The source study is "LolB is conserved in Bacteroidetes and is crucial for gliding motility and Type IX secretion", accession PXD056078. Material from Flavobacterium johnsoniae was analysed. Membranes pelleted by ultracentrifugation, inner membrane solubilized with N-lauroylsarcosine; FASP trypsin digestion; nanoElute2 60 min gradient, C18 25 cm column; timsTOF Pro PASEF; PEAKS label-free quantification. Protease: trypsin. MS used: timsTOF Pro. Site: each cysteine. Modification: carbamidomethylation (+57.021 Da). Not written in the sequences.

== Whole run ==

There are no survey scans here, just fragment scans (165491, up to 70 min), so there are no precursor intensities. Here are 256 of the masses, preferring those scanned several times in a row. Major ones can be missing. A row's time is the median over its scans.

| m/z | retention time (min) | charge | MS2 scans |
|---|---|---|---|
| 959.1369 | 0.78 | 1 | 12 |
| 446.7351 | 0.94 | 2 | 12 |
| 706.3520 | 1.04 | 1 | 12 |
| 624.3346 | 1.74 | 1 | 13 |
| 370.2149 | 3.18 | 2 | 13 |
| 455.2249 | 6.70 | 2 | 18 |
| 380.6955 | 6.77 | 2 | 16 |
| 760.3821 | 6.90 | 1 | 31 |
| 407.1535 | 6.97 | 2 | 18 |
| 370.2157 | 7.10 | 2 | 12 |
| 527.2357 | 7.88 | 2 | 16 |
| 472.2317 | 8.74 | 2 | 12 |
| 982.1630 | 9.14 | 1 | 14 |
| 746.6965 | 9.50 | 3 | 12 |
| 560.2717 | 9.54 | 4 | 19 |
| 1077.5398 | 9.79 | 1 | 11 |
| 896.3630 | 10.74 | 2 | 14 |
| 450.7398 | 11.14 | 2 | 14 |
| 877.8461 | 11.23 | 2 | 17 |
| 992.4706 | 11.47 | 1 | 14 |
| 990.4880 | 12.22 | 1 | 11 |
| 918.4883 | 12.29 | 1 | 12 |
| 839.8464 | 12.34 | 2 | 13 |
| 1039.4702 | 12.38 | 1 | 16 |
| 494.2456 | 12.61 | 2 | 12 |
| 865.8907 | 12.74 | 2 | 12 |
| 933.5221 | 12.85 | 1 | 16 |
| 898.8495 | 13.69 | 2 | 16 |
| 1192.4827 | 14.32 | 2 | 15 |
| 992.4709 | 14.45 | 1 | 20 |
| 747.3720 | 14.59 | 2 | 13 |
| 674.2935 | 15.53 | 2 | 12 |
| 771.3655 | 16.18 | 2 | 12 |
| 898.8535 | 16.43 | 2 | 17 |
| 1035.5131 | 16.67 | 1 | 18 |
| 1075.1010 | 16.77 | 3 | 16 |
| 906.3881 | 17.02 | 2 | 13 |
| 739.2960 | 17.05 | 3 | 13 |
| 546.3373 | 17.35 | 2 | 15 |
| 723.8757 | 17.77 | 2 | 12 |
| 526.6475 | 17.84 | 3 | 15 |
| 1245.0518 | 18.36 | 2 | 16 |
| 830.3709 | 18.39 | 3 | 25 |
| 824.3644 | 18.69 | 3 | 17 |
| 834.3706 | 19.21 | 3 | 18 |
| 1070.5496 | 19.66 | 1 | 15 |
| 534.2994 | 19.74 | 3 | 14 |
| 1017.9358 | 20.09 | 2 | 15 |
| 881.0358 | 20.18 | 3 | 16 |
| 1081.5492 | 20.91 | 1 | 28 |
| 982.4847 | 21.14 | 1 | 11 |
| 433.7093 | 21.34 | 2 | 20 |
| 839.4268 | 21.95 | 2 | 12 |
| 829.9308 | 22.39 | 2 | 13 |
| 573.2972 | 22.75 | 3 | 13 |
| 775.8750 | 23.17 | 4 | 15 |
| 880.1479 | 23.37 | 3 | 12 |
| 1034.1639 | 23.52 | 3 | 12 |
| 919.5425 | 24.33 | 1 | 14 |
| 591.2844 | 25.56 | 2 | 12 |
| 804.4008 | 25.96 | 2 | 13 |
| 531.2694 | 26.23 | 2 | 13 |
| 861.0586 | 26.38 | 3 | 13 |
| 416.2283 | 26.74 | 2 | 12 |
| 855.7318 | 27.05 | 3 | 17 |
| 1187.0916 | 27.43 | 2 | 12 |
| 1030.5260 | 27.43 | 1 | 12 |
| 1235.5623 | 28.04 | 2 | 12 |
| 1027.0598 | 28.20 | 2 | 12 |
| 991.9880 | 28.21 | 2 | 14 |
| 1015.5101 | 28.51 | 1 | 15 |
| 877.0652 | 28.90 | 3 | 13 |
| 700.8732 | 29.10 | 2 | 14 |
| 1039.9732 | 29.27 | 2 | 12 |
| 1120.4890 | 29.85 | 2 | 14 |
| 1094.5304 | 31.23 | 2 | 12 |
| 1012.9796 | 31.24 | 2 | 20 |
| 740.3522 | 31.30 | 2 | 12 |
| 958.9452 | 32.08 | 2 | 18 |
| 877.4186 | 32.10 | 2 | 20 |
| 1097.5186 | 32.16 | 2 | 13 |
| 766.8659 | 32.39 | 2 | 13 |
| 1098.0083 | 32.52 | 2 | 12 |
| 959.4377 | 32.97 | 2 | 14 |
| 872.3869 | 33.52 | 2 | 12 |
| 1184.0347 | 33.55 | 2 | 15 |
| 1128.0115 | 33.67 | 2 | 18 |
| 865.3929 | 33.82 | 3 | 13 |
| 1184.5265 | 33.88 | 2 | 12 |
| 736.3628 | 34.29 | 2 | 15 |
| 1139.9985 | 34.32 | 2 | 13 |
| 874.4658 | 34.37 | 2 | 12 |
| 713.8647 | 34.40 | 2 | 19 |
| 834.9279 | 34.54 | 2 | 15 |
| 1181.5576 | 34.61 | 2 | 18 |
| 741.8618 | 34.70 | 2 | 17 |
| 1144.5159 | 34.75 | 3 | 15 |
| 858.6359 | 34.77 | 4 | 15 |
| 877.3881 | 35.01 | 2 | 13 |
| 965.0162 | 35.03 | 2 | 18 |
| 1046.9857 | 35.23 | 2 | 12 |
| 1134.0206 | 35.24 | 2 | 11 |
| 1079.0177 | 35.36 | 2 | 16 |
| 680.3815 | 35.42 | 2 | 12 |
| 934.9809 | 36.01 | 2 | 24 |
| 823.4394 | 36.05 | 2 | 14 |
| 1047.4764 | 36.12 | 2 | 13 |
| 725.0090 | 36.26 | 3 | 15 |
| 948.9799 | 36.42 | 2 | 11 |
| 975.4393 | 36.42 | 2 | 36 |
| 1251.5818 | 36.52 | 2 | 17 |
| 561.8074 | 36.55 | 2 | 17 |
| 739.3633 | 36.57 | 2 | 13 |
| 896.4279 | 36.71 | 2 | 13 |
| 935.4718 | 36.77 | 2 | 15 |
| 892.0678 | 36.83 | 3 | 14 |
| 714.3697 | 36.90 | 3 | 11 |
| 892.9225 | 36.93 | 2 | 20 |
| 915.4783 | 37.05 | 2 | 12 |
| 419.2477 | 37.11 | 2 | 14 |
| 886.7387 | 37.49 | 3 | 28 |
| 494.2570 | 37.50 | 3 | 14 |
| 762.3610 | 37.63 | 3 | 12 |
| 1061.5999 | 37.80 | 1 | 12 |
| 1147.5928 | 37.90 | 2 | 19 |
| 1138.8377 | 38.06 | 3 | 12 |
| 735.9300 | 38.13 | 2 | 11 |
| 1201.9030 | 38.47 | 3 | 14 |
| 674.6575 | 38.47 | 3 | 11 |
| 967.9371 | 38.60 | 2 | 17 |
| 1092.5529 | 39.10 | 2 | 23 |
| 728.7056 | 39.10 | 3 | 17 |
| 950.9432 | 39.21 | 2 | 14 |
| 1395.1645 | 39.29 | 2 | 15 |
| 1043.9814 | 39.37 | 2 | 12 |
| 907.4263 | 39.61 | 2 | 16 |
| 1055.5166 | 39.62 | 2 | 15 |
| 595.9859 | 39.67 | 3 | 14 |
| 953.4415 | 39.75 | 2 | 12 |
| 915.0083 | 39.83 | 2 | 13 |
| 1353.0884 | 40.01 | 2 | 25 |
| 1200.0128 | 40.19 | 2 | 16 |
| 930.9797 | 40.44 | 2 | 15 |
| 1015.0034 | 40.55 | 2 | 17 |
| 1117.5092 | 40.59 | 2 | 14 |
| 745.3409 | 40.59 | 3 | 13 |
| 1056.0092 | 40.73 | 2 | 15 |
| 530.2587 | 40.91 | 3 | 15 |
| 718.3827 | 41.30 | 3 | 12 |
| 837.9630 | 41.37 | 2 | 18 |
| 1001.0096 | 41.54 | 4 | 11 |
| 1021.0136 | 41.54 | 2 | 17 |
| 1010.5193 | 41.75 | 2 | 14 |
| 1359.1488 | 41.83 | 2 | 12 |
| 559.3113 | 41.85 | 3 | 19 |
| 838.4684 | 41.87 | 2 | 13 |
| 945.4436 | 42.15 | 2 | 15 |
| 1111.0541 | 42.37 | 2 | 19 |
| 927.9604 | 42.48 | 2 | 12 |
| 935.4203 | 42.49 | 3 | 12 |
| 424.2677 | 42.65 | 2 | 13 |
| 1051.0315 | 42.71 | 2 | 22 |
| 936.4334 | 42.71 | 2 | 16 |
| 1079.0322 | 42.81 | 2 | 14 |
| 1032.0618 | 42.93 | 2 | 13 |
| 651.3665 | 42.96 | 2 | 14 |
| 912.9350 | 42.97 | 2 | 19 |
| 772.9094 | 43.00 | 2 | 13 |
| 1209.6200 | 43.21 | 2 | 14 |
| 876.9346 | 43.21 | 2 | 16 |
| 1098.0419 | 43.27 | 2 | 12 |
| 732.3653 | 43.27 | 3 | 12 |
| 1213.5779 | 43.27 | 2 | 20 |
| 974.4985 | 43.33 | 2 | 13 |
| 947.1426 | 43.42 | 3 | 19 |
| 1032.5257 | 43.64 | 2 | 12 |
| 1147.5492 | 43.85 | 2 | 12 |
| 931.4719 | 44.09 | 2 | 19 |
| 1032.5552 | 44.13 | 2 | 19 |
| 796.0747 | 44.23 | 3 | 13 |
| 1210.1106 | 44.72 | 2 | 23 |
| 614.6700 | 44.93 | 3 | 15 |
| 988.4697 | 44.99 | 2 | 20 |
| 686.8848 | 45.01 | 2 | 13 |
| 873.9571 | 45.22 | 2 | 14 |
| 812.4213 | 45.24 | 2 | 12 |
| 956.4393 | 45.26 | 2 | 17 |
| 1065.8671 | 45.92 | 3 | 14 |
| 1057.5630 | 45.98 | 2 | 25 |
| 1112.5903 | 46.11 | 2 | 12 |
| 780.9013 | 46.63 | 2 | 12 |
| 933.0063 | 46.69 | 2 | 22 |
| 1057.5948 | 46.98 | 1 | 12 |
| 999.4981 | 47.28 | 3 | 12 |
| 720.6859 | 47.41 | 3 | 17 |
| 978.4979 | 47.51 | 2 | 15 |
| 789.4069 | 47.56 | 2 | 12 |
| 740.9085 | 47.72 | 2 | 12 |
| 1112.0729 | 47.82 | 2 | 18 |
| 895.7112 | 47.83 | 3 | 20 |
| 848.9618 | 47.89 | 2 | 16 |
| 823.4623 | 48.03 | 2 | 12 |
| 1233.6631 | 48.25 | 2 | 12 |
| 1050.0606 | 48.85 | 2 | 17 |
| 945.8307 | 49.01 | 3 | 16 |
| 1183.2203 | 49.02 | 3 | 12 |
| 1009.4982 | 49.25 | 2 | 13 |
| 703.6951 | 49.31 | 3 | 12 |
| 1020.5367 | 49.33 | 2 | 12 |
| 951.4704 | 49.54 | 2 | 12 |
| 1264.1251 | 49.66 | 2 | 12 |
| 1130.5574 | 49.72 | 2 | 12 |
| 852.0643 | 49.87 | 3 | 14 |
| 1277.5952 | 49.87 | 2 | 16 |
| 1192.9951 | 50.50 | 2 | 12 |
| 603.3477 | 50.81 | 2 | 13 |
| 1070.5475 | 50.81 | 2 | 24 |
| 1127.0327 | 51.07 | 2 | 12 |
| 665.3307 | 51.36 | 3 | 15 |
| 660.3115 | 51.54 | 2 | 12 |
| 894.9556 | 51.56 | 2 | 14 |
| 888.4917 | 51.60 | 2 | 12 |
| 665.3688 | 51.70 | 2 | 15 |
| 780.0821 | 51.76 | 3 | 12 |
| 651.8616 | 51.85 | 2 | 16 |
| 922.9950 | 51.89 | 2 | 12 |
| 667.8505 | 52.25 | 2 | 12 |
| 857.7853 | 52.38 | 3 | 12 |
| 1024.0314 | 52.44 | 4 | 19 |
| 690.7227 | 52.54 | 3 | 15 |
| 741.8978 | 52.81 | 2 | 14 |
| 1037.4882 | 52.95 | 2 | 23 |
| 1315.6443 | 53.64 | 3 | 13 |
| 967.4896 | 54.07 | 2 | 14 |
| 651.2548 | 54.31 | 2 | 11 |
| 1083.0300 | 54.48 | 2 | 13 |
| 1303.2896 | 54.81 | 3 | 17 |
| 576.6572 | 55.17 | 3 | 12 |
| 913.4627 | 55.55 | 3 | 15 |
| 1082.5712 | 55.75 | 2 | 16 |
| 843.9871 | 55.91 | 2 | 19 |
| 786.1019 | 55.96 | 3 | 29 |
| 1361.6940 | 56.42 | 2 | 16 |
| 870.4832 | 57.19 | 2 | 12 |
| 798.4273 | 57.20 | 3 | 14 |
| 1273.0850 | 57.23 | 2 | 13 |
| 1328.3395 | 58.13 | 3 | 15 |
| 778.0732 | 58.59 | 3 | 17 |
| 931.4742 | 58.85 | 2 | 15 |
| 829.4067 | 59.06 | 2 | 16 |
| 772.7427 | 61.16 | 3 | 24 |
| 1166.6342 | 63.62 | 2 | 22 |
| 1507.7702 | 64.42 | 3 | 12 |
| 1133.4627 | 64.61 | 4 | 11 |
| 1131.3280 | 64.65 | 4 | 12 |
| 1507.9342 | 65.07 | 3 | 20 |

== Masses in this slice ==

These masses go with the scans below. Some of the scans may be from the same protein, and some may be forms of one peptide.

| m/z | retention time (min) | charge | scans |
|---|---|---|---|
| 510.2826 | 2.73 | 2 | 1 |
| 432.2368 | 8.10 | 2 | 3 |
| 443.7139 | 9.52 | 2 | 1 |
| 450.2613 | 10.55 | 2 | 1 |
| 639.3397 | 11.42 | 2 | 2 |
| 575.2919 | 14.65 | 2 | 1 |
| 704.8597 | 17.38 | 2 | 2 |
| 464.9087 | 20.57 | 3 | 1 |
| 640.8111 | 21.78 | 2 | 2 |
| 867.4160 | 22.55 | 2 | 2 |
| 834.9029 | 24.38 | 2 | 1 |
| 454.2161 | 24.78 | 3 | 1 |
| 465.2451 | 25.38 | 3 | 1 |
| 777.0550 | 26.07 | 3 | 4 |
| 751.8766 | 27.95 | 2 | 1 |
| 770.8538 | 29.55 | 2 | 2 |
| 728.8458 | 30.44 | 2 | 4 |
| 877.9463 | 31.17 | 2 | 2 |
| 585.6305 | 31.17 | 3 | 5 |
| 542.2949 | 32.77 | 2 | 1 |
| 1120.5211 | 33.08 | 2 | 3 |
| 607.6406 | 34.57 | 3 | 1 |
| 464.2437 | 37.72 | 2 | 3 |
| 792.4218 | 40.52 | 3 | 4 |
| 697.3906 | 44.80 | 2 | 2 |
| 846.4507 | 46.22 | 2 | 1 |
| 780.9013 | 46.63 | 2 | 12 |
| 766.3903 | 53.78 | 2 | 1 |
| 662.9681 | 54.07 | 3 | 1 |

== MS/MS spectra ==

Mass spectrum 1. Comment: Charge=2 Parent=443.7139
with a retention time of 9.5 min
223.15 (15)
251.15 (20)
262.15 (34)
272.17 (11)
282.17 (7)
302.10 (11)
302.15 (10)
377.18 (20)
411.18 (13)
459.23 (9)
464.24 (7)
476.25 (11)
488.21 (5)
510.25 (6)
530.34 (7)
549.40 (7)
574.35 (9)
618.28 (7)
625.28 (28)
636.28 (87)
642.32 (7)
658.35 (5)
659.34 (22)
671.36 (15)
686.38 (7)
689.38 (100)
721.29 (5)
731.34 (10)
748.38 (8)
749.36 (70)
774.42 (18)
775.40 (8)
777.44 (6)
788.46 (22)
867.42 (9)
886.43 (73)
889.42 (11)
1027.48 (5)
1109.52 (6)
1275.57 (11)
Ion assignments: {"y2+": 262.15, "y3+": 377.18, "y4+": 476.25, "y5+": 636.28, "y6+": 749.36, "b2+": 251.15, "b3+": 411.18, "b4+": 510.25, "b5+": 625.28, "y4-NH3+": 459.23, "y6-H2O+": 731.34, "a2+": 223.15, "prec+": 886.43}
Possible identities:
* HLCVN[+0.9840]SR [99%]
From: GTP cyclohydrolase 1 (folE, A5FHM7)

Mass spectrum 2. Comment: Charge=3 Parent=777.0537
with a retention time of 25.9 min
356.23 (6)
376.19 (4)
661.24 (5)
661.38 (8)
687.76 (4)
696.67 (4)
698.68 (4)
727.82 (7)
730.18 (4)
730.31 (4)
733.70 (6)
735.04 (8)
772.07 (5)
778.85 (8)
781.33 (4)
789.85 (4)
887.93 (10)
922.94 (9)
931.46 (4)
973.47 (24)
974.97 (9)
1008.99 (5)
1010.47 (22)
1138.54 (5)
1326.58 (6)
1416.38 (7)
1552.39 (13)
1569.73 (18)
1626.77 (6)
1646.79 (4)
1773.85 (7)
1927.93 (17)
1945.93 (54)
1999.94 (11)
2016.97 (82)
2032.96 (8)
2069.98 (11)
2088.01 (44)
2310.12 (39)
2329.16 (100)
Ion assignments: -
Possible identities: unidentified

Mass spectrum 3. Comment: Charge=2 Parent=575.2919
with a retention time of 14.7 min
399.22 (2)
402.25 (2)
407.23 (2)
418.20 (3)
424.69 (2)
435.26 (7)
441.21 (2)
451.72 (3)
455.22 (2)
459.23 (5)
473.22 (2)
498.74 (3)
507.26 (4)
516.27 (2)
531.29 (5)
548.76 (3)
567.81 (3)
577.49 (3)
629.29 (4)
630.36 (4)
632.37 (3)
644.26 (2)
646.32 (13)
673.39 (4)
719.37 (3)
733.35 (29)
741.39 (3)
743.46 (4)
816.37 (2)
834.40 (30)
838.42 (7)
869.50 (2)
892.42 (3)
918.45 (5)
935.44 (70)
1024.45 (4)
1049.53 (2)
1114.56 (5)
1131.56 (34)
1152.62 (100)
Ion assignments: {"y3+": 402.25, "y4+": 531.29, "y5+": 646.32, "y6+": 733.35, "y7+": 834.40, "y8+": 935.44, "y5-NH3+": 629.29}
Possible identities:
* TLTTSDEQVR [99%]
From: Cytochrome c oxidase subunit 3 (SAMN05444388_101255, A0A1M5G4Y6)

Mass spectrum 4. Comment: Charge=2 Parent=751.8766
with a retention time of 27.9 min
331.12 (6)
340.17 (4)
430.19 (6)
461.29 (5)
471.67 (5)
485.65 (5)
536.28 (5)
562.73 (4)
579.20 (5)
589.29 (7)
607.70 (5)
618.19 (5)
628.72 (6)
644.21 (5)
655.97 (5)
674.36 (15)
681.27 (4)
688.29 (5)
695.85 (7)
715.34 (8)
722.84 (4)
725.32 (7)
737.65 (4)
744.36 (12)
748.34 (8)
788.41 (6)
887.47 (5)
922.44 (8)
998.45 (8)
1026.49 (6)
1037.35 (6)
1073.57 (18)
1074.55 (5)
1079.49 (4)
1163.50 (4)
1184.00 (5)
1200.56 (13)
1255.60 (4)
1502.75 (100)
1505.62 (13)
Ion assignments: {"y6+": 674.36, "y7+": 788.41, "y8+": 887.47, "y9+": 1073.57, "b3+": 331.12, "b4+": 430.19, "b6+": 715.34}
Possible identities:
* NSEVWVNGHYLGK [90%]
From: Candidate beta-galactosidase Glycoside hydrolase family 2 (Fjoh_0779, A5FLV7)

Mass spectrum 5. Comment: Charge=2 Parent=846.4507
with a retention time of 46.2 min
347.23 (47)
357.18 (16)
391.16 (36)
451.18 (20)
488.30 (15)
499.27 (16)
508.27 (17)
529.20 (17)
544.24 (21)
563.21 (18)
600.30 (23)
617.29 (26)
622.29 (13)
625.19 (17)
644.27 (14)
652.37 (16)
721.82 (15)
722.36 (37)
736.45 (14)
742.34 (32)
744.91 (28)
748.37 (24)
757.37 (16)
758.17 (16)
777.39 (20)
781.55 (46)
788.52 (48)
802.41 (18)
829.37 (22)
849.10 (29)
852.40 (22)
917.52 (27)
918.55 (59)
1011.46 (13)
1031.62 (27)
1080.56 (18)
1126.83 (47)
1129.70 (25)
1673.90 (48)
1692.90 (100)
Ion assignments: {"y3+": 347.23, "y8+": 917.52, "y10+": 1129.70, "b4+": 391.16, "b6+": 563.21, "b7-H2O+": 644.27, "b8-H2O+": 757.37}
Possible identities:
* FGADGDVIEINLTTVK [40%]
From: Mechanosensing system component YbdG (SAMN05444388_110139, A0A1M5SU96), if the peptide is right

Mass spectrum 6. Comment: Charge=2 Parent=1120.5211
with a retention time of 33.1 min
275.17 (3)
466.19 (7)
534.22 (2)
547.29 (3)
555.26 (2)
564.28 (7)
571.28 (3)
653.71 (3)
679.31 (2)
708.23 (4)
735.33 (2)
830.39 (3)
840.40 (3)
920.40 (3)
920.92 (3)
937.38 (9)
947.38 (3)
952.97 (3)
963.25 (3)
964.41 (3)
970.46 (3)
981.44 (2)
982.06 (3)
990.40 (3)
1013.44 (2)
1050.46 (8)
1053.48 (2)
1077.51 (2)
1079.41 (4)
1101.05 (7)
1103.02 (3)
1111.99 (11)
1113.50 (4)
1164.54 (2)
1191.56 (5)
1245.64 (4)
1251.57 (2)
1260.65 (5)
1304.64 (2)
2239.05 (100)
Ion assignments: {"y2+": 275.17, "y7+": 937.38, "y8+": 1050.46, "b5+": 564.28, "b10+": 1077.51, "y11-NH3++": 679.31, "y14-NH3++": 830.39, "prec-NH3++": 1111.99}
Possible identities:
* SDVVYSTNNPIICDQCVQK [90%]
From: Uncharacterized protein (Fjoh_3661, A5FDP0)

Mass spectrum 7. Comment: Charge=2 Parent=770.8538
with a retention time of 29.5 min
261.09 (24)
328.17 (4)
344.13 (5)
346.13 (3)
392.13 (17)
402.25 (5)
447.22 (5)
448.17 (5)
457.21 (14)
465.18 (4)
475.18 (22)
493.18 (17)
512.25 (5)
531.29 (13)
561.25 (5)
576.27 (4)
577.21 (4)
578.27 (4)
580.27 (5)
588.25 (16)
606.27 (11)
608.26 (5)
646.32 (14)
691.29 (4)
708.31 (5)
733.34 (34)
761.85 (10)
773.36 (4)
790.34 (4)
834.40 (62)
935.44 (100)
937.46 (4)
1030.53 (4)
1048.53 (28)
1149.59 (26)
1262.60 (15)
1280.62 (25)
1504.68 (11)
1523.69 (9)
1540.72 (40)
Relative to scan 3, this peptide measures about 391.12 Da heavier. The peaks in common include that scan's y3+, y4+, y5+, y6+, y7+ and y8+.
Ion assignments: {"y3+": 402.25, "y4+": 531.29, "y5+": 646.32, "y6+": 733.34, "y7+": 834.40, "y8+": 935.44, "y9+": 1048.53, "y10+": 1149.59, "y11+": 1280.62, "b2+": 261.09, "b3+": 392.13, "b4+": 493.18, "b5+": 606.27, "y9-H2O+": 1030.53, "y11-H2O+": 1262.60, "b4-H2O+": 475.18, "b5-H2O+": 588.25, "b7-H2O+": 790.34, "a5+": 578.27, "prec-H2O++": 761.85}
Possible identities:
* MEMTLTTSDEQVR [99%]
From: Cytochrome c oxidase subunit 3 (SAMN05444388_101255, A0A1M5G4Y6)

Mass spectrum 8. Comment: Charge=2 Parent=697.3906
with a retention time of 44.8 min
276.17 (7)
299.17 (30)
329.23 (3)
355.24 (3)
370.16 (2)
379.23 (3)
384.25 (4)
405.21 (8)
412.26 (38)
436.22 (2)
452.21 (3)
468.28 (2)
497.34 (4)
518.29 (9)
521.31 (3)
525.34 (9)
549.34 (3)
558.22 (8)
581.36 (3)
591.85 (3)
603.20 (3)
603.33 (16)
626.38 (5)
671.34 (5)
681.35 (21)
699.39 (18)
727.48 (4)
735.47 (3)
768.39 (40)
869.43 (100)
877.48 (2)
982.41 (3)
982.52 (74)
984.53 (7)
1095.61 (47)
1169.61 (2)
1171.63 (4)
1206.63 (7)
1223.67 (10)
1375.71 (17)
Ion assignments: {"y2+": 276.17, "y3+": 405.21, "y4+": 518.29, "y5+": 681.35, "y6+": 768.39, "y7+": 869.43, "y8+": 982.52, "y9+": 1095.61, "y10+": 1223.67, "b3+": 299.17, "b4+": 412.26, "b5+": 525.34, "b6+": 626.38, "y10-NH3+": 1206.63, "y10-H2O++": 603.33, "a5+": 497.34}
Possible identities:
* GIQLITSYIETR [99%]
From: Mechanosensing system component YbdG (SAMN05444388_110139, A0A1M5SU96)

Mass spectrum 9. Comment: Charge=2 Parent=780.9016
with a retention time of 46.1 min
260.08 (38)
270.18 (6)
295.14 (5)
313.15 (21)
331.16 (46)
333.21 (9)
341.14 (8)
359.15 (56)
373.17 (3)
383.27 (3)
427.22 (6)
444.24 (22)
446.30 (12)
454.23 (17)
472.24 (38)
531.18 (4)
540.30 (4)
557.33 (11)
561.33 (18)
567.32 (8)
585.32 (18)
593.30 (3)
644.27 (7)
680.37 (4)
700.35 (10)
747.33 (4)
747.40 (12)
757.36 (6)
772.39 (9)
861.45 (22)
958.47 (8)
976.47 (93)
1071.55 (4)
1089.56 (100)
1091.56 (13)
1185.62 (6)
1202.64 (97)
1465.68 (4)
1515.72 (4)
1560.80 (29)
Ion assignments: -
Possible identities: unknown
Some peaks fit a peptide that may have been co-isolated: SNGVILDNWDLSVK (2+, m/z 780.41): y4+ 446.30, y5+ 561.33, y6+ 747.40, y7+ 861.45, y8+ 976.47, y9+ 1089.56, y10+ 1202.64

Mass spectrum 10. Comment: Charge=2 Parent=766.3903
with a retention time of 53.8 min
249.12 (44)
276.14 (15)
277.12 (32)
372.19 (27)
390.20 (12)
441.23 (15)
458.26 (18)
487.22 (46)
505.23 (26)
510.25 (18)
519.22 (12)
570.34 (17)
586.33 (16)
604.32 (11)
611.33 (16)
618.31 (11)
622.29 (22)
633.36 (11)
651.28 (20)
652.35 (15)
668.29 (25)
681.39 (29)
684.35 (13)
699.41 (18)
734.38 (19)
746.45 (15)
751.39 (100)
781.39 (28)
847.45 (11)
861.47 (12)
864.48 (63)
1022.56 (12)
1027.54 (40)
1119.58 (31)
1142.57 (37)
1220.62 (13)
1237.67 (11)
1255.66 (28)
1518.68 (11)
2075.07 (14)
Ion assignments: {"y6+": 751.39, "y7+": 864.48, "y8+": 1027.54, "y9+": 1142.57, "y10+": 1255.66, "b2+": 277.12, "b3+": 390.20, "b4+": 505.23, "b5+": 668.29, "b6+": 781.39, "b8+": 1022.56, "y2-H2O+": 276.14, "y6-NH3+": 734.38, "y7-NH3+": 847.45, "b3-H2O+": 372.19, "b4-H2O+": 487.22, "b9-H2O+": 1119.58, "b10-H2O+": 1220.62, "a2+": 249.12, "int KLDT": 458.26}
Possible identities:
* EFLDYIKLDTQF [99%]
From: GTP cyclohydrolase 1 (folE, A5FHM7)

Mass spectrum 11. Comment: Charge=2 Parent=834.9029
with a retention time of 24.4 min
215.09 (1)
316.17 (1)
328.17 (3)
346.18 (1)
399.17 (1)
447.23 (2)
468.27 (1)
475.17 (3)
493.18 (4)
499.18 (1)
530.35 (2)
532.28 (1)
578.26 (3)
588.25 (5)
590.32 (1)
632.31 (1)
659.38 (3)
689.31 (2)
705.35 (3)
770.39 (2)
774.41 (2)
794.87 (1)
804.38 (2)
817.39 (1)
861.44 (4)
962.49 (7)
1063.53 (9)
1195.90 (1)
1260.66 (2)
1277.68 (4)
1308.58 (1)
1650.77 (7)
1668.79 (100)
Compared with scan 7, the neutral mass is about 128.10 Da heavier. Recurring here: that scan's b4+. Moved by the same mass: that scan's y3+ to 530.35 (y4+ here), y4+ to 659.38 (y5+ here), y5+ to 774.41 (y6+ here), y6+ to 861.44 (y7+ here), y7+ to 962.49 (y8+ here).
Ion assignments: {"y4+": 530.35, "y5+": 659.38, "y6+": 774.41, "y7+": 861.44, "y8+": 962.49, "y9+": 1063.53, "y9++": 532.28, "y11+": 1277.68, "b4+": 493.18, "y11-NH3+": 1260.66, "b4-H2O+": 475.17, "b5-H2O+": 588.25, "b6-H2O+": 689.31, "int MTL-H2O": 328.17, "int MTL": 346.18, "int MTLT": 447.23}
Possible identities:
* MEMTLTTSDEQVRK [98%]
From: Cytochrome c oxidase subunit 3 (SAMN05444388_101255, A0A1M5G4Y6)

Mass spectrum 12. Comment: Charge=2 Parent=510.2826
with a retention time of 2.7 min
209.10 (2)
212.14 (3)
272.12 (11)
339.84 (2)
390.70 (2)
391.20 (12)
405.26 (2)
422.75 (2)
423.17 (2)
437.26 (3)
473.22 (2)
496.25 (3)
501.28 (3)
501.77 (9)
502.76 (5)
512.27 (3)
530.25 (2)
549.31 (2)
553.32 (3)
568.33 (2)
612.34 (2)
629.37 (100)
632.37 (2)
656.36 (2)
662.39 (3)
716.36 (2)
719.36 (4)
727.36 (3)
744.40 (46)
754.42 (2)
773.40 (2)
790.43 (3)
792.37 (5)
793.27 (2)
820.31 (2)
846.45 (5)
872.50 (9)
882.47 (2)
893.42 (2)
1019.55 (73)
Ion assignments: {"y5+": 629.37, "y6+": 744.40, "y7+": 872.50, "b3+": 391.20, "y5-NH3+": 612.34, "prec-H2O++": 501.28, "prec-NH3++": 501.77}
Possible identities:
* FKDPQTKR [90%]
From: GTP cyclohydrolase 1 (folE, A5FHM7)

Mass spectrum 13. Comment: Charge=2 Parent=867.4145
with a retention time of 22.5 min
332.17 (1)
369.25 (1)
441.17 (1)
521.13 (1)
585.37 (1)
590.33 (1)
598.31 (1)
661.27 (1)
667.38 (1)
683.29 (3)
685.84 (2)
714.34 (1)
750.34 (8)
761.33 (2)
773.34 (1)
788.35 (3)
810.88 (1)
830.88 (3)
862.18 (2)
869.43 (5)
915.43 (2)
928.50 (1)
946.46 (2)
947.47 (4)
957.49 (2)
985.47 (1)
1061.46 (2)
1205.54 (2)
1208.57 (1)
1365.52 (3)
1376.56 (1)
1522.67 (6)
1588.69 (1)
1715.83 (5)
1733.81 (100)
Ion assignments: {"y6+": 750.34, "y8+": 946.46, "y11+": 1205.54, "y12++": 683.29, "y14++": 761.33, "y15++": 810.88, "b4+": 369.25, "b8+": 788.35, "b12+": 1208.57, "b6-H2O+": 598.31, "prec+": 1733.81}
Possible identities:
* IVGVCSGDPVSHESYK [90%]
From: Candidate beta-galactosidase Glycoside hydrolase family 2 (Fjoh_0779, A5FLV7)

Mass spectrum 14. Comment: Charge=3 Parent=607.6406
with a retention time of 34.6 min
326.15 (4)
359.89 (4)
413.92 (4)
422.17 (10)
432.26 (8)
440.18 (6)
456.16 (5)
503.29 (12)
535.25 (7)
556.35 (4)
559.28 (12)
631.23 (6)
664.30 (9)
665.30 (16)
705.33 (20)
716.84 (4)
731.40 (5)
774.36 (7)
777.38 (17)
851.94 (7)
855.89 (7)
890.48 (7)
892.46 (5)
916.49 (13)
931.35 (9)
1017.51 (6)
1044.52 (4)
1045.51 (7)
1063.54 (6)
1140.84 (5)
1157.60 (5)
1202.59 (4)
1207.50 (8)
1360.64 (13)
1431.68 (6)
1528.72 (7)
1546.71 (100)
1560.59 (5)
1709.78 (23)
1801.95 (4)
Ion assignments: {"y3+": 422.17, "y4+": 535.25, "y5+": 664.30, "y6+": 777.38, "y7+": 890.48, "b3+": 326.15, "b4+": 440.18, "b7+": 705.33, "b10+": 1044.52, "b11+": 1157.60}
Possible identities:
* TSHNPPAPELLELCDK [90%]
From: Candidate beta-galactosidase Glycoside hydrolase family 2 (Fjoh_0779, A5FLV7)
Probable second peptide in the scan: LYDACHFGGADLAIGSR (3+, m/z 608.29): y4+ 432.26, y5+ 503.29, y7+ 731.40, y10+ 916.49, y13+ 1360.64, y14+ 1431.68, y15+ 1546.71, y16+ 1709.78

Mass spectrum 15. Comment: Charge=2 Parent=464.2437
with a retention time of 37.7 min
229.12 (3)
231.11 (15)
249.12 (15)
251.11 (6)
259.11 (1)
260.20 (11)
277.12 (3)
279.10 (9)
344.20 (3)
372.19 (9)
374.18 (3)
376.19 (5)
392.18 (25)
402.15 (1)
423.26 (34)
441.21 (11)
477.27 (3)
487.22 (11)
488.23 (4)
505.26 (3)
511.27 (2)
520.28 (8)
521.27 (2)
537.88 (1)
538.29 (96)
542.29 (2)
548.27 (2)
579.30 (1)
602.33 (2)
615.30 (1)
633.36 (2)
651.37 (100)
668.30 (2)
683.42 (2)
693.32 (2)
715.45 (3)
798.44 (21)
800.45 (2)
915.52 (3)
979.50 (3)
Compared with scan 10, this peptide measures about 604.29 Da lighter. Shared peaks include scan 10's b2+ and b5+. Shifted by that mass: that scan's y9+ to 538.29 (y4+ here), y10+ to 651.37 (y5+ here).
Ion assignments: {"y2+": 260.20, "y3+": 423.26, "y4+": 538.29, "y5+": 651.37, "y6+": 798.44, "b2+": 277.12, "b5+": 668.30, "y4-H2O+": 520.28, "y4-NH3+": 521.27, "y5-H2O+": 633.36, "b2-H2O+": 259.11, "b3-H2O+": 372.19, "b4-H2O+": 487.22, "a2+": 249.12, "int LD": 229.12, "int DY-CO": 251.11, "int DY": 279.10, "int FLD": 376.19, "int LDY": 392.18}
Possible identities:
* EFLDYIK [99%]
From: GTP cyclohydrolase 1 (folE, A5FHM7)

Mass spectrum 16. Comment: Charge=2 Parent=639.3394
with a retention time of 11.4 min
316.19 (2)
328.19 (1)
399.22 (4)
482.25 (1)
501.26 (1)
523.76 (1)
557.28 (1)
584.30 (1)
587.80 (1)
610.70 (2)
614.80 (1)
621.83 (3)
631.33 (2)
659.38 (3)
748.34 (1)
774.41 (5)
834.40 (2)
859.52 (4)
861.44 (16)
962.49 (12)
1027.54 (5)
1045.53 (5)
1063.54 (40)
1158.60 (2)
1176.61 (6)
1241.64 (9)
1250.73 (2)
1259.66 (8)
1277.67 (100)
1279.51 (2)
Compared with scan 3, this peptide measures about 128.09 Da heavier. Moved by the same mass: that scan's y4+ to 659.38 (y5+ here), y5+ to 774.41 (y6+ here), y6+ to 861.44 (y7+ here), y7+ to 962.49 (y8+ here), y8+ to 1063.54 (y9+ here).
Ion assignments: {"y5+": 659.38, "y6+": 774.41, "y7+": 861.44, "y8+": 962.49, "y9+": 1063.54, "y10+": 1176.61, "b3+": 316.19, "b7+": 748.34, "y9-H2O+": 1045.53, "y9-NH3++": 523.76, "b10-H2O++": 557.28, "prec+": 1277.67}
Possible identities:
* TLTTSDEQVRK [99%]
From: Cytochrome c oxidase subunit 3 (SAMN05444388_101255, A0A1M5G4Y6)

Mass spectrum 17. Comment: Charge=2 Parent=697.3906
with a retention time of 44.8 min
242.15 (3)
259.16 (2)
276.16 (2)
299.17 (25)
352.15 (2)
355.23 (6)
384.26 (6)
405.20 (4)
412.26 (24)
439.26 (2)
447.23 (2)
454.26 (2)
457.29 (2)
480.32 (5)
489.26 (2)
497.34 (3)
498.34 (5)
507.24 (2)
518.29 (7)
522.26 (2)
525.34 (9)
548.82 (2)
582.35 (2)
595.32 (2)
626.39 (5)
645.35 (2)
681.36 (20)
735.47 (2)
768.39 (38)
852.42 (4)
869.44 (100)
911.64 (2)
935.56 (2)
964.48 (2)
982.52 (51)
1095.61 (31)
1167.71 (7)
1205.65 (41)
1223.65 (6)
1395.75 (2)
The same precursor as scan 8 and at about the same time. Recurring here: scan 8's y3+, y4+, y5+, y6+, y7+, y8+, y9+ and y10+.
Ion assignments: {"y2+": 276.16, "y3+": 405.20, "y4+": 518.29, "y5+": 681.36, "y6+": 768.39, "y7+": 869.44, "y8+": 982.52, "y9+": 1095.61, "y10+": 1223.65, "b3+": 299.17, "b4+": 412.26, "b5+": 525.34, "b6+": 626.39, "y7-NH3+": 852.42, "y10-H2O+": 1205.65, "a4+": 384.26, "int IQ": 242.15, "int TSY": 352.15, "int IQL": 355.23, "int YIET": 507.24}
Possible identities:
* GIQLITSYIETR [99%]
From: Mechanosensing system component YbdG (SAMN05444388_110139, A0A1M5SU96)

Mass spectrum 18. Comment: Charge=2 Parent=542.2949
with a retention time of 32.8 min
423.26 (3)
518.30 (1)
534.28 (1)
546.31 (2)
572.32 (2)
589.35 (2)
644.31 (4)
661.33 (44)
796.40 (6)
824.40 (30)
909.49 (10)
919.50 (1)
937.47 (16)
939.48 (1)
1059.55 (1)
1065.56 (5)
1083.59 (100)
Ion assignments: {"y3+": 423.26, "b4+": 546.31, "b5+": 661.33, "b6+": 824.40, "b7+": 937.47, "b5-NH3+": 644.31, "a7+": 909.49, "prec+": 1083.59}
Possible identities:
* REFLDYIK [99%]
From: GTP cyclohydrolase 1 (folE, A5FHM7)

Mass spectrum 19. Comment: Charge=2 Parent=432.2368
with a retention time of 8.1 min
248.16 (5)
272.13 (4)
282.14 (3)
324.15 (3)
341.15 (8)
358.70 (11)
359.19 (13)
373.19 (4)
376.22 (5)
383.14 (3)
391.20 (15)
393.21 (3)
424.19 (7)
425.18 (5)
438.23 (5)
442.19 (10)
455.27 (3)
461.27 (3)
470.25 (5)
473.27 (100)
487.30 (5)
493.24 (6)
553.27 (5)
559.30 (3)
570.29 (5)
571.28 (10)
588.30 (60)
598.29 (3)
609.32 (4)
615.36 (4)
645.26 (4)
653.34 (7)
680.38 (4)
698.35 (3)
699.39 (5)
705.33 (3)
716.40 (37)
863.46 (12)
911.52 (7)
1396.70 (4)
Compared with scan 12, the neutral mass is about 156.09 Da lighter. Recurring here: scan 12's b3+. Moved by the same mass: that scan's y5+ to 473.27 (y4+ here), y6+ to 588.30 (y5+ here), y7+ to 716.40 (y6+ here).
Ion assignments: {"y2+": 248.16, "y3+": 376.22, "y4+": 473.27, "y5+": 588.30, "y6+": 716.40, "y6++": 358.70, "b3+": 391.20, "y3-NH3+": 359.19, "y4-H2O+": 455.27, "y5-H2O+": 570.29, "y5-NH3+": 571.28, "b3-H2O+": 373.19, "prec+": 863.46}
Possible identities:
* FKDPQTK [99%]
From: GTP cyclohydrolase 1 (folE, A5FHM7)

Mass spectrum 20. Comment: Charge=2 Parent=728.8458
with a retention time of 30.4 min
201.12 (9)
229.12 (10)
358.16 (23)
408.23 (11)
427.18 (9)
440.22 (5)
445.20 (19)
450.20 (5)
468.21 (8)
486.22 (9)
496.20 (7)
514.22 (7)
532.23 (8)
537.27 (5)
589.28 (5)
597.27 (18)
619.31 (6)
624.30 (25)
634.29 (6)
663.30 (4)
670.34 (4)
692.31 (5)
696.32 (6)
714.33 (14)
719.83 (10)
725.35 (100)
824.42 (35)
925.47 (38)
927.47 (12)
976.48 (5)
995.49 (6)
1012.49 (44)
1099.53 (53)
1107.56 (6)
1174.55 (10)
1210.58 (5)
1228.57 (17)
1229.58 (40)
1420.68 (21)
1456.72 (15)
Ion assignments: {"y4+": 408.23, "y5+": 537.27, "y6+": 624.30, "y7+": 725.35, "y8+": 824.42, "y9+": 925.47, "y10+": 1012.49, "y11+": 1099.53, "y12+": 1228.57, "b2+": 229.12, "b3+": 358.16, "b4+": 445.20, "b5+": 532.23, "y12-H2O+": 1210.58, "b4-H2O+": 427.18, "b7-H2O+": 714.33, "a2+": 201.12, "prec-H2O++": 719.83}
Possible identities:
* DIESSTVTSEFGGK [99%]
From: GTP cyclohydrolase 1 (folE, A5FHM7)

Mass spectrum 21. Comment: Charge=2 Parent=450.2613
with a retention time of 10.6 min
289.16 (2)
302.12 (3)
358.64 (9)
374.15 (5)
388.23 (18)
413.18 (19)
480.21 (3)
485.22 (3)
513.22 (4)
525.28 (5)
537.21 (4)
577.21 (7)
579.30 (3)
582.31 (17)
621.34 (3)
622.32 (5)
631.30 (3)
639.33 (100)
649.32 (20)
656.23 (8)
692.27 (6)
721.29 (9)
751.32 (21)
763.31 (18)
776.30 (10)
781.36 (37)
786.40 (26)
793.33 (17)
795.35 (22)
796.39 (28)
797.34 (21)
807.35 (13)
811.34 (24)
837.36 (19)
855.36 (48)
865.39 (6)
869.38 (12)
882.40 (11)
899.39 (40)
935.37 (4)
Ion assignments: -
Possible identities: unknown
Some peaks fit a peptide that may have been co-isolated: NFGGHVGGR (2+, m/z 450.72): y3+ 289.16, y4+ 388.23, b5+ 513.22, y6+ 582.31, y7+ 639.33, y8+ 786.40

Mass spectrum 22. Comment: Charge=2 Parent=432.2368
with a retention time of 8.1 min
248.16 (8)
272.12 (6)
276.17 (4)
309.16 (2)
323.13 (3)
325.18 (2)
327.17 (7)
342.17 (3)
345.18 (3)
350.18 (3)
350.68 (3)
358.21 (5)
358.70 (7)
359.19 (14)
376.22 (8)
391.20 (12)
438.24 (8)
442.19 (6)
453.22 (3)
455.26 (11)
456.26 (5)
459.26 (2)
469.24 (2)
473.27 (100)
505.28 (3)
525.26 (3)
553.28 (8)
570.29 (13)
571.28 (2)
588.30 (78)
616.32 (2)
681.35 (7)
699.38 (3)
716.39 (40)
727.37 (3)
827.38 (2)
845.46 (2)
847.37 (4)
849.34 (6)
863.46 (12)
Same precursor as scan 19 and at about the same time. The peaks in common include that scan's b3+, y2+, y3+, y4+, y5+, y6+ and y6++.
Ion assignments: {"y2+": 248.16, "y3+": 376.22, "y4+": 473.27, "y5+": 588.30, "y6+": 716.39, "y6++": 358.70, "b2+": 276.17, "b3+": 391.20, "b5+": 616.32, "y3-H2O+": 358.21, "y3-NH3+": 359.19, "y4-H2O+": 455.26, "y5-H2O+": 570.29, "y5-NH3+": 571.28, "y6-NH3+": 699.38, "y6-NH3++": 350.18, "prec+": 863.46, "int PQT-H2O": 309.16, "int PQT": 327.17, "int DPQT": 442.19, "int KDPQ": 469.24}
Possible identities:
* FKDPQTK [99%]
From: GTP cyclohydrolase 1 (folE, A5FHM7)

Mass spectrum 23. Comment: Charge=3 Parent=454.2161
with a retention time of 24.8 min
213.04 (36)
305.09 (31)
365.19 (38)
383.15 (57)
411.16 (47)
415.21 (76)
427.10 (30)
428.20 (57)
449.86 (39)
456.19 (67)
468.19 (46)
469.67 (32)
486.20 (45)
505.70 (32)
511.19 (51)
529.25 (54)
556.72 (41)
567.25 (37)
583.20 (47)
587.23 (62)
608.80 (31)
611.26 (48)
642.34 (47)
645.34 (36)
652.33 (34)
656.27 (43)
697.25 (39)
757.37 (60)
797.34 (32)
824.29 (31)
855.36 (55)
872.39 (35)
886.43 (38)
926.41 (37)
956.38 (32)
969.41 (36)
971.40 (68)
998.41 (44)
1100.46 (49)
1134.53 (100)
Ion assignments: {"y3+": 415.21, "y4+": 529.25, "y5+": 642.34, "y6+": 757.37, "y7+": 872.39, "y9+": 1100.46, "y7-NH3+": 855.36, "y8-NH3+": 969.41, "int LNH": 365.19}
Possible identities:
* FLNNDDLNHMK [99%]
From: Mechanosensing system component YbdG (SAMN05444388_110139, A0A1M5SU96)

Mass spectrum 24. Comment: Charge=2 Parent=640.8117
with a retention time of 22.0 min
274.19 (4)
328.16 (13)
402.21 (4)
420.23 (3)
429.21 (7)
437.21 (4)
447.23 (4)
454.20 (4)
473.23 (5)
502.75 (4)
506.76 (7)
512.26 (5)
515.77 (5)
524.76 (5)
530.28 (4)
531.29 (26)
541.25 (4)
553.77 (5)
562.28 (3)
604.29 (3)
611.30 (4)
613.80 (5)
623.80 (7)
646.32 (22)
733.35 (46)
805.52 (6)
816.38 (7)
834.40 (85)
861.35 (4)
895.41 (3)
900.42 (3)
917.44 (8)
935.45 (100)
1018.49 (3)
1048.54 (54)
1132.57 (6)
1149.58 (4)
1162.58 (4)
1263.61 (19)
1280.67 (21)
Compared with scan 3, this peptide measures about 131.04 Da heavier. Shared peaks include that scan's y4+, y5+, y6+, y7+ and y8+.
Ion assignments: {"y2+": 274.19, "y4+": 531.29, "y5+": 646.32, "y6+": 733.35, "y7+": 834.40, "y8+": 935.45, "y9+": 1048.54, "y9++": 524.76, "y10+": 1149.58, "b4+": 447.23, "y7-H2O+": 816.38, "y8-H2O+": 917.44, "y9-H2O++": 515.77, "b4-H2O+": 429.21}
Possible identities:
* MTLTTSDEQVR [99%]
From: Cytochrome c oxidase subunit 3 (SAMN05444388_101255, A0A1M5G4Y6)

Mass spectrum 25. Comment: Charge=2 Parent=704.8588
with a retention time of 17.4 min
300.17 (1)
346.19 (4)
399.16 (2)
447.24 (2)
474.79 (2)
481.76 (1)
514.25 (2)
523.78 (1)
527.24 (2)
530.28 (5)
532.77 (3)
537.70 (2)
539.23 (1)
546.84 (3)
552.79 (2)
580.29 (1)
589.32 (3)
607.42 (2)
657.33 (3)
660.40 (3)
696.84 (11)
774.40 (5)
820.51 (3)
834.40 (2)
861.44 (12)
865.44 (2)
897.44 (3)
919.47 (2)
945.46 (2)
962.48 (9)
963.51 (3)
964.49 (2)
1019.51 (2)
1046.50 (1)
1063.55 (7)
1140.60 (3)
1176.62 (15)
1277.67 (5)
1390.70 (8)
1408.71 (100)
Compared with scan 24, the neutral mass is about 128.09 Da heavier. Shifted by that mass: scan 24's y5+ to 774.40 (y6+ here), y6+ to 861.44 (y7+ here), y7+ to 962.48 (y8+ here), y8+ to 1063.55 (y9+ here), y9+ to 1176.62 (y10+ here).
Ion assignments: {"y6+": 774.40, "y7+": 861.44, "y8+": 962.48, "y8++": 481.76, "y9+": 1063.55, "y10+": 1176.62, "y11+": 1277.67, "y8-NH3+": 945.46, "y9-NH3+": 1046.50, "prec+": 1408.71}
Possible identities:
* MTLTTSDEQVRK [99%]
From: Cytochrome c oxidase subunit 3 (SAMN05444388_101255, A0A1M5G4Y6)

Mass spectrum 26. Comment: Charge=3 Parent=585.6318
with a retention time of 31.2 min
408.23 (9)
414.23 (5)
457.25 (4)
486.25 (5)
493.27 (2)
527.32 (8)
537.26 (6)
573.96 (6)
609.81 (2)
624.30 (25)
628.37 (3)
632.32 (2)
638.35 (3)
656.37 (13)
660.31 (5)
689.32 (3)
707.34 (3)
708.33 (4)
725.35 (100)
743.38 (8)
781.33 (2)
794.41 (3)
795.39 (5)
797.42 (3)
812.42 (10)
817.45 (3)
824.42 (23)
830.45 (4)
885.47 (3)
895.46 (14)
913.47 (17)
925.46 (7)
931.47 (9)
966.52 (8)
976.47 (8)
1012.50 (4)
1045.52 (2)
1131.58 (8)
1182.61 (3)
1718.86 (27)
Compared with scan 20, the neutral mass is about 298.20 Da heavier. Recurring here: scan 20's y4+, y5+, y6+, y7+, y8+, y9+ and y10+. Shifted by that mass: scan 20's b2+ to 527.32 (b5+ here), b3+ to 656.37 (b6+ here), b4+ to 743.38 (b7+ here).
Ion assignments: {"y4+": 408.23, "y5+": 537.26, "y6+": 624.30, "y7+": 725.35, "y8+": 824.42, "y9+": 925.46, "y10+": 1012.50, "b4+": 414.23, "b5+": 527.32, "b6+": 656.37, "b7+": 743.38, "b9+": 931.47, "b11+": 1131.58, "b12++": 609.81, "y7-H2O+": 707.34, "y7-NH3+": 708.33, "b6-H2O+": 638.35, "b8-H2O+": 812.42, "b9-H2O+": 913.47, "a6+": 628.37}
Possible identities:
* GIKDIESSTVTSEFGGK [99%]
From: GTP cyclohydrolase 1 (folE, A5FHM7)

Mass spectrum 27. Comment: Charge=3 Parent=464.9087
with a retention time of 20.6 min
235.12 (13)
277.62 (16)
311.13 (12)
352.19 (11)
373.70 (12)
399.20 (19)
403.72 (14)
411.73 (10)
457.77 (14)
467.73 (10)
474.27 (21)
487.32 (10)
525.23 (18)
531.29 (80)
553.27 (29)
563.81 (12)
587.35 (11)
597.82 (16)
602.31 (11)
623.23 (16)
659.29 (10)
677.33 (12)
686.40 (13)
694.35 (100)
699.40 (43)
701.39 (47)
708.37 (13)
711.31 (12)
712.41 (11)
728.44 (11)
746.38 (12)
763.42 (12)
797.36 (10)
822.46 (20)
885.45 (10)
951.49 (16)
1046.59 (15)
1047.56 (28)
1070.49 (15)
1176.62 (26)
Ion assignments: {"y4+": 531.29, "y5+": 694.35, "y6+": 822.46, "y6++": 411.73, "y7+": 951.49, "y5-NH3+": 677.33, "y7-NH3++": 467.73, "y8-NH3+": 1047.56, "b3-H2O+": 311.13}
Possible identities:
* QAEIEKYNELR [90%]
From: Mechanosensing system component YbdG (SAMN05444388_110139, A0A1M5SU96)

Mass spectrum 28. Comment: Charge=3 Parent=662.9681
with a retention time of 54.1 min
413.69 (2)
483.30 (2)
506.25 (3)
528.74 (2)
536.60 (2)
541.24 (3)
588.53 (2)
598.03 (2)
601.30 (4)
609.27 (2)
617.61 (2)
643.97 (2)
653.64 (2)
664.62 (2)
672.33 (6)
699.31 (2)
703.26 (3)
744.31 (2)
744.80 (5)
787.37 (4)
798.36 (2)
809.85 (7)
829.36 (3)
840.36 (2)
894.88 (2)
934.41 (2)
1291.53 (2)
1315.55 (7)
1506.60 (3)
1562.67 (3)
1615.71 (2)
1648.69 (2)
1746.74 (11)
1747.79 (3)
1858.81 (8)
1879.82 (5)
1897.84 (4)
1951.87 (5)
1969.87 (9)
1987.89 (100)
Ion assignments: -
Possible identities: not identified

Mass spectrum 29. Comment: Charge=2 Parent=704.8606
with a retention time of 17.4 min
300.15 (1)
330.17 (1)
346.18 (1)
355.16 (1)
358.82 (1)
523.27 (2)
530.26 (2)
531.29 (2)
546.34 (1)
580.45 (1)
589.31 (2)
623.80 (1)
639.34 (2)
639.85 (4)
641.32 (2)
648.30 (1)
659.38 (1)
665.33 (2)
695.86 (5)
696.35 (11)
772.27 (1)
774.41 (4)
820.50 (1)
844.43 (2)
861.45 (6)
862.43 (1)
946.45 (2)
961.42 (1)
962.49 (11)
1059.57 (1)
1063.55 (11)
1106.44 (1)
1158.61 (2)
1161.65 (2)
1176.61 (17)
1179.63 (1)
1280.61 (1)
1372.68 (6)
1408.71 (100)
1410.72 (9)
Same precursor as scan 25 and at about the same time. The peaks in common include that scan's y6+, y7+, y8+, y9+ and y10+.
Ion assignments: {"y5+": 659.38, "y6+": 774.41, "y7+": 861.45, "y8+": 962.49, "y9+": 1063.55, "y10+": 1176.61, "y11++": 639.34, "b3+": 346.18, "y7-NH3+": 844.43, "y9-H2O++": 523.27, "y10-H2O+": 1158.61, "b5-H2O+": 530.26, "prec-H2O++": 695.86, "prec-NH3++": 696.35, "prec+": 1408.71}
Possible identities:
* MTLTTSDEQVRK [99%]
From: Cytochrome c oxidase subunit 3 (SAMN05444388_101255, A0A1M5G4Y6)

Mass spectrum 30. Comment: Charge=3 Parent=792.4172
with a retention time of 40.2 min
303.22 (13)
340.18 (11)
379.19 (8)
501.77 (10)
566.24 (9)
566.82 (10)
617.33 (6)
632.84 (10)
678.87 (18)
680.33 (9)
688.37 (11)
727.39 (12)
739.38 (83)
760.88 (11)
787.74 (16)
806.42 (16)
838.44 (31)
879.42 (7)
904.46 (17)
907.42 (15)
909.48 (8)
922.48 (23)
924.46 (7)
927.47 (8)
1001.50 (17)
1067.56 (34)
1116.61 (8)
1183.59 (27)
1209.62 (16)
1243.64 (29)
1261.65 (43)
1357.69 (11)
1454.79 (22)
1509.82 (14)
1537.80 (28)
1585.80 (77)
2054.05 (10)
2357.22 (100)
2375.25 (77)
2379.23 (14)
Ion assignments: {"y2+": 303.22, "y6+": 739.38, "y7+": 838.44, "y8+": 1001.50, "y10+": 1243.64, "y11++": 678.87, "y12++": 727.39, "y16++": 909.48, "y19++": 1067.56, "b9+": 922.48, "b11++": 566.82, "b12+": 1261.65, "b14+": 1537.80, "b9-H2O+": 904.46, "b14-NH3++": 760.88, "b17-NH3++": 927.47, "a14+": 1509.82, "prec+": 2375.25}
Possible identities:
* QLQSTAHGVPLEIYVFSSDKR [99%]
From: Mechanosensing system component YbdG (SAMN05444388_110139, A0A1M5SU96)

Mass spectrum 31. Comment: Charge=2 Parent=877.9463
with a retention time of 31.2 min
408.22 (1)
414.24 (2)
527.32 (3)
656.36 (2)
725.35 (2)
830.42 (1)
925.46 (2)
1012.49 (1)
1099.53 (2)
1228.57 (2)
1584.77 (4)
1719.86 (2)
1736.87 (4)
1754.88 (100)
Same neutral mass as scan 26, in a different charge state and at about the same time. Shared peaks include scan 26's b4+, b5+, b6+, y4+, y7+, y9+ and y10+.
Ion assignments: {"y4+": 408.22, "y7+": 725.35, "y9+": 925.46, "y10+": 1012.49, "y11+": 1099.53, "y12+": 1228.57, "y15+": 1584.77, "b4+": 414.24, "b5+": 527.32, "b6+": 656.36, "b8+": 830.42, "prec+": 1754.88}
Possible identities:
* GIKDIESSTVTSEFGGK [99%]
From: GTP cyclohydrolase 1 (folE, A5FHM7)

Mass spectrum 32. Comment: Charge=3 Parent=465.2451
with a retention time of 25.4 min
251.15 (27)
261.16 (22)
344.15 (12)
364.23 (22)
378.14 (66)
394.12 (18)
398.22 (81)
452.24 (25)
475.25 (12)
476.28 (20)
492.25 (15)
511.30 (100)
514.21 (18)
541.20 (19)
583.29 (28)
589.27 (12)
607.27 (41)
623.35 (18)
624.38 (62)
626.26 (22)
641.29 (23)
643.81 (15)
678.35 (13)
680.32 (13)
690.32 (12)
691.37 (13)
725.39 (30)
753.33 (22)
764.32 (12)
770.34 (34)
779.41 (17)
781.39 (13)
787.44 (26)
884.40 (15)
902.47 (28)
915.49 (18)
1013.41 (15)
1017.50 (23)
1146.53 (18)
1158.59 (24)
Ion assignments: {"y2+": 261.16, "y3+": 398.22, "y4+": 511.30, "y5+": 624.38, "y6+": 787.44, "y7+": 902.47, "y8+": 1017.50, "b4+": 492.25, "b5+": 607.27, "b6+": 770.34, "b5-H2O+": 589.27, "int FDDY": 541.20}
Possible identities:
* TKFDDYLIHNK [99%]
From: Mechanosensing system component YbdG (SAMN05444388_110139, A0A1M5SU96)

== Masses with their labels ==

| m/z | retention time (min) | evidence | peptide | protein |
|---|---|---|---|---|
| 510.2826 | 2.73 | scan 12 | FKDPQTKR | folE |
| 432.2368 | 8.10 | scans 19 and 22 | FKDPQTK | folE |
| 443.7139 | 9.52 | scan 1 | HLCVN[+0.9840]SR | folE |
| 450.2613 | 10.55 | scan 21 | unknown | - |
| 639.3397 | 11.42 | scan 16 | TLTTSDEQVRK | Cytochrome c oxidase subunit 3 (A0A1M5G4Y6) |
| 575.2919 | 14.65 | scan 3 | TLTTSDEQVR | Cytochrome c oxidase subunit 3 (A0A1M5G4Y6) |
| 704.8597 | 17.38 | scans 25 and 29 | MTLTTSDEQVRK | Cytochrome c oxidase subunit 3 (A0A1M5G4Y6) |
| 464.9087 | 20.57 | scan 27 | QAEIEKYNELR | Mechanosensing system component YbdG (A0A1M5SU96) |
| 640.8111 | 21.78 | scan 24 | MTLTTSDEQVR | Cytochrome c oxidase subunit 3 (A0A1M5G4Y6) |
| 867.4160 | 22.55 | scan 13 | IVGVCSGDPVSHESYK | Candidate beta-galactosidase Glycoside hydrolase family 2 (A5FLV7) |
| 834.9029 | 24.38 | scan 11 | MEMTLTTSDEQVRK | Cytochrome c oxidase subunit 3 (A0A1M5G4Y6) |
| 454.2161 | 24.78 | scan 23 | FLNNDDLNHMK | Mechanosensing system component YbdG (A0A1M5SU96) |
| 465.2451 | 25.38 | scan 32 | TKFDDYLIHNK | Mechanosensing system component YbdG (A0A1M5SU96) |
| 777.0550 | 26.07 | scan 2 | unknown | - |
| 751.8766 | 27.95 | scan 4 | NSEVWVNGHYLGK | Candidate beta-galactosidase Glycoside hydrolase family 2 (A5FLV7) |
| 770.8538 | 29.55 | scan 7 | MEMTLTTSDEQVR | Cytochrome c oxidase subunit 3 (A0A1M5G4Y6) |
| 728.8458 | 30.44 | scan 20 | DIESSTVTSEFGGK | folE |
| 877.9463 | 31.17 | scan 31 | GIKDIESSTVTSEFGGK | folE |
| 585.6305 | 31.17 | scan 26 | GIKDIESSTVTSEFGGK | folE |
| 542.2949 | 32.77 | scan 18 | REFLDYIK | folE |
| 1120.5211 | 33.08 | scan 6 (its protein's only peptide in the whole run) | SDVVYSTNNPIICDQCVQK | Uncharacterized protein (A5FDP0) (rests on one peptide) |
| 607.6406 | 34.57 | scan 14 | TSHNPPAPELLELCDK | Candidate beta-galactosidase Glycoside hydrolase family 2 (A5FLV7) |
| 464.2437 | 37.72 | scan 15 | EFLDYIK | folE |
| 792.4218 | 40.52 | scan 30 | QLQSTAHGVPLEIYVFSSDKR | Mechanosensing system component YbdG (A0A1M5SU96) |
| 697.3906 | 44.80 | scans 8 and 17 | GIQLITSYIETR | Mechanosensing system component YbdG (A0A1M5SU96) |
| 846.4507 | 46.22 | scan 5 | FGADGDVIEINLTTVK (only a guess) | Mechanosensing system component YbdG (A0A1M5SU96), if the peptide is right |
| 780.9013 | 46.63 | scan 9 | unknown | - |
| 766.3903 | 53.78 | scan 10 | EFLDYIKLDTQF | folE |
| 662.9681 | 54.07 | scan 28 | unknown | - |

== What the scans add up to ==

- Scans 1, 10, 12, 15, 18, 19, 20, 22, 26 and 31: 8 peptides of GTP cyclohydrolase 1 (folE, A5FHM7). These scans cover residues 180-223 of its 223 residues.
- Scans 3, 7, 11, 16, 24, 25 and 29: 6 peptides of Cytochrome c oxidase subunit 3 (SAMN05444388_101255, A0A1M5G4Y6). These scans cover residues 1-14 of its 195 residues.
- Scans 4, 13 and 14: 3 peptides of Candidate beta-galactosidase Glycoside hydrolase family 2 (Fjoh_0779, A5FLV7). These scans cover residues 122-134, 358-373 and 769-784 of its 827 residues.
- Scans 8, 17, 23, 27, 30 and 32: 5 peptides of Mechanosensing system component YbdG (SAMN05444388_110139, A0A1M5SU96). These scans cover residues 66-76, 285-318 and 361-381 of its 419 residues. Scan 5 may belong here too.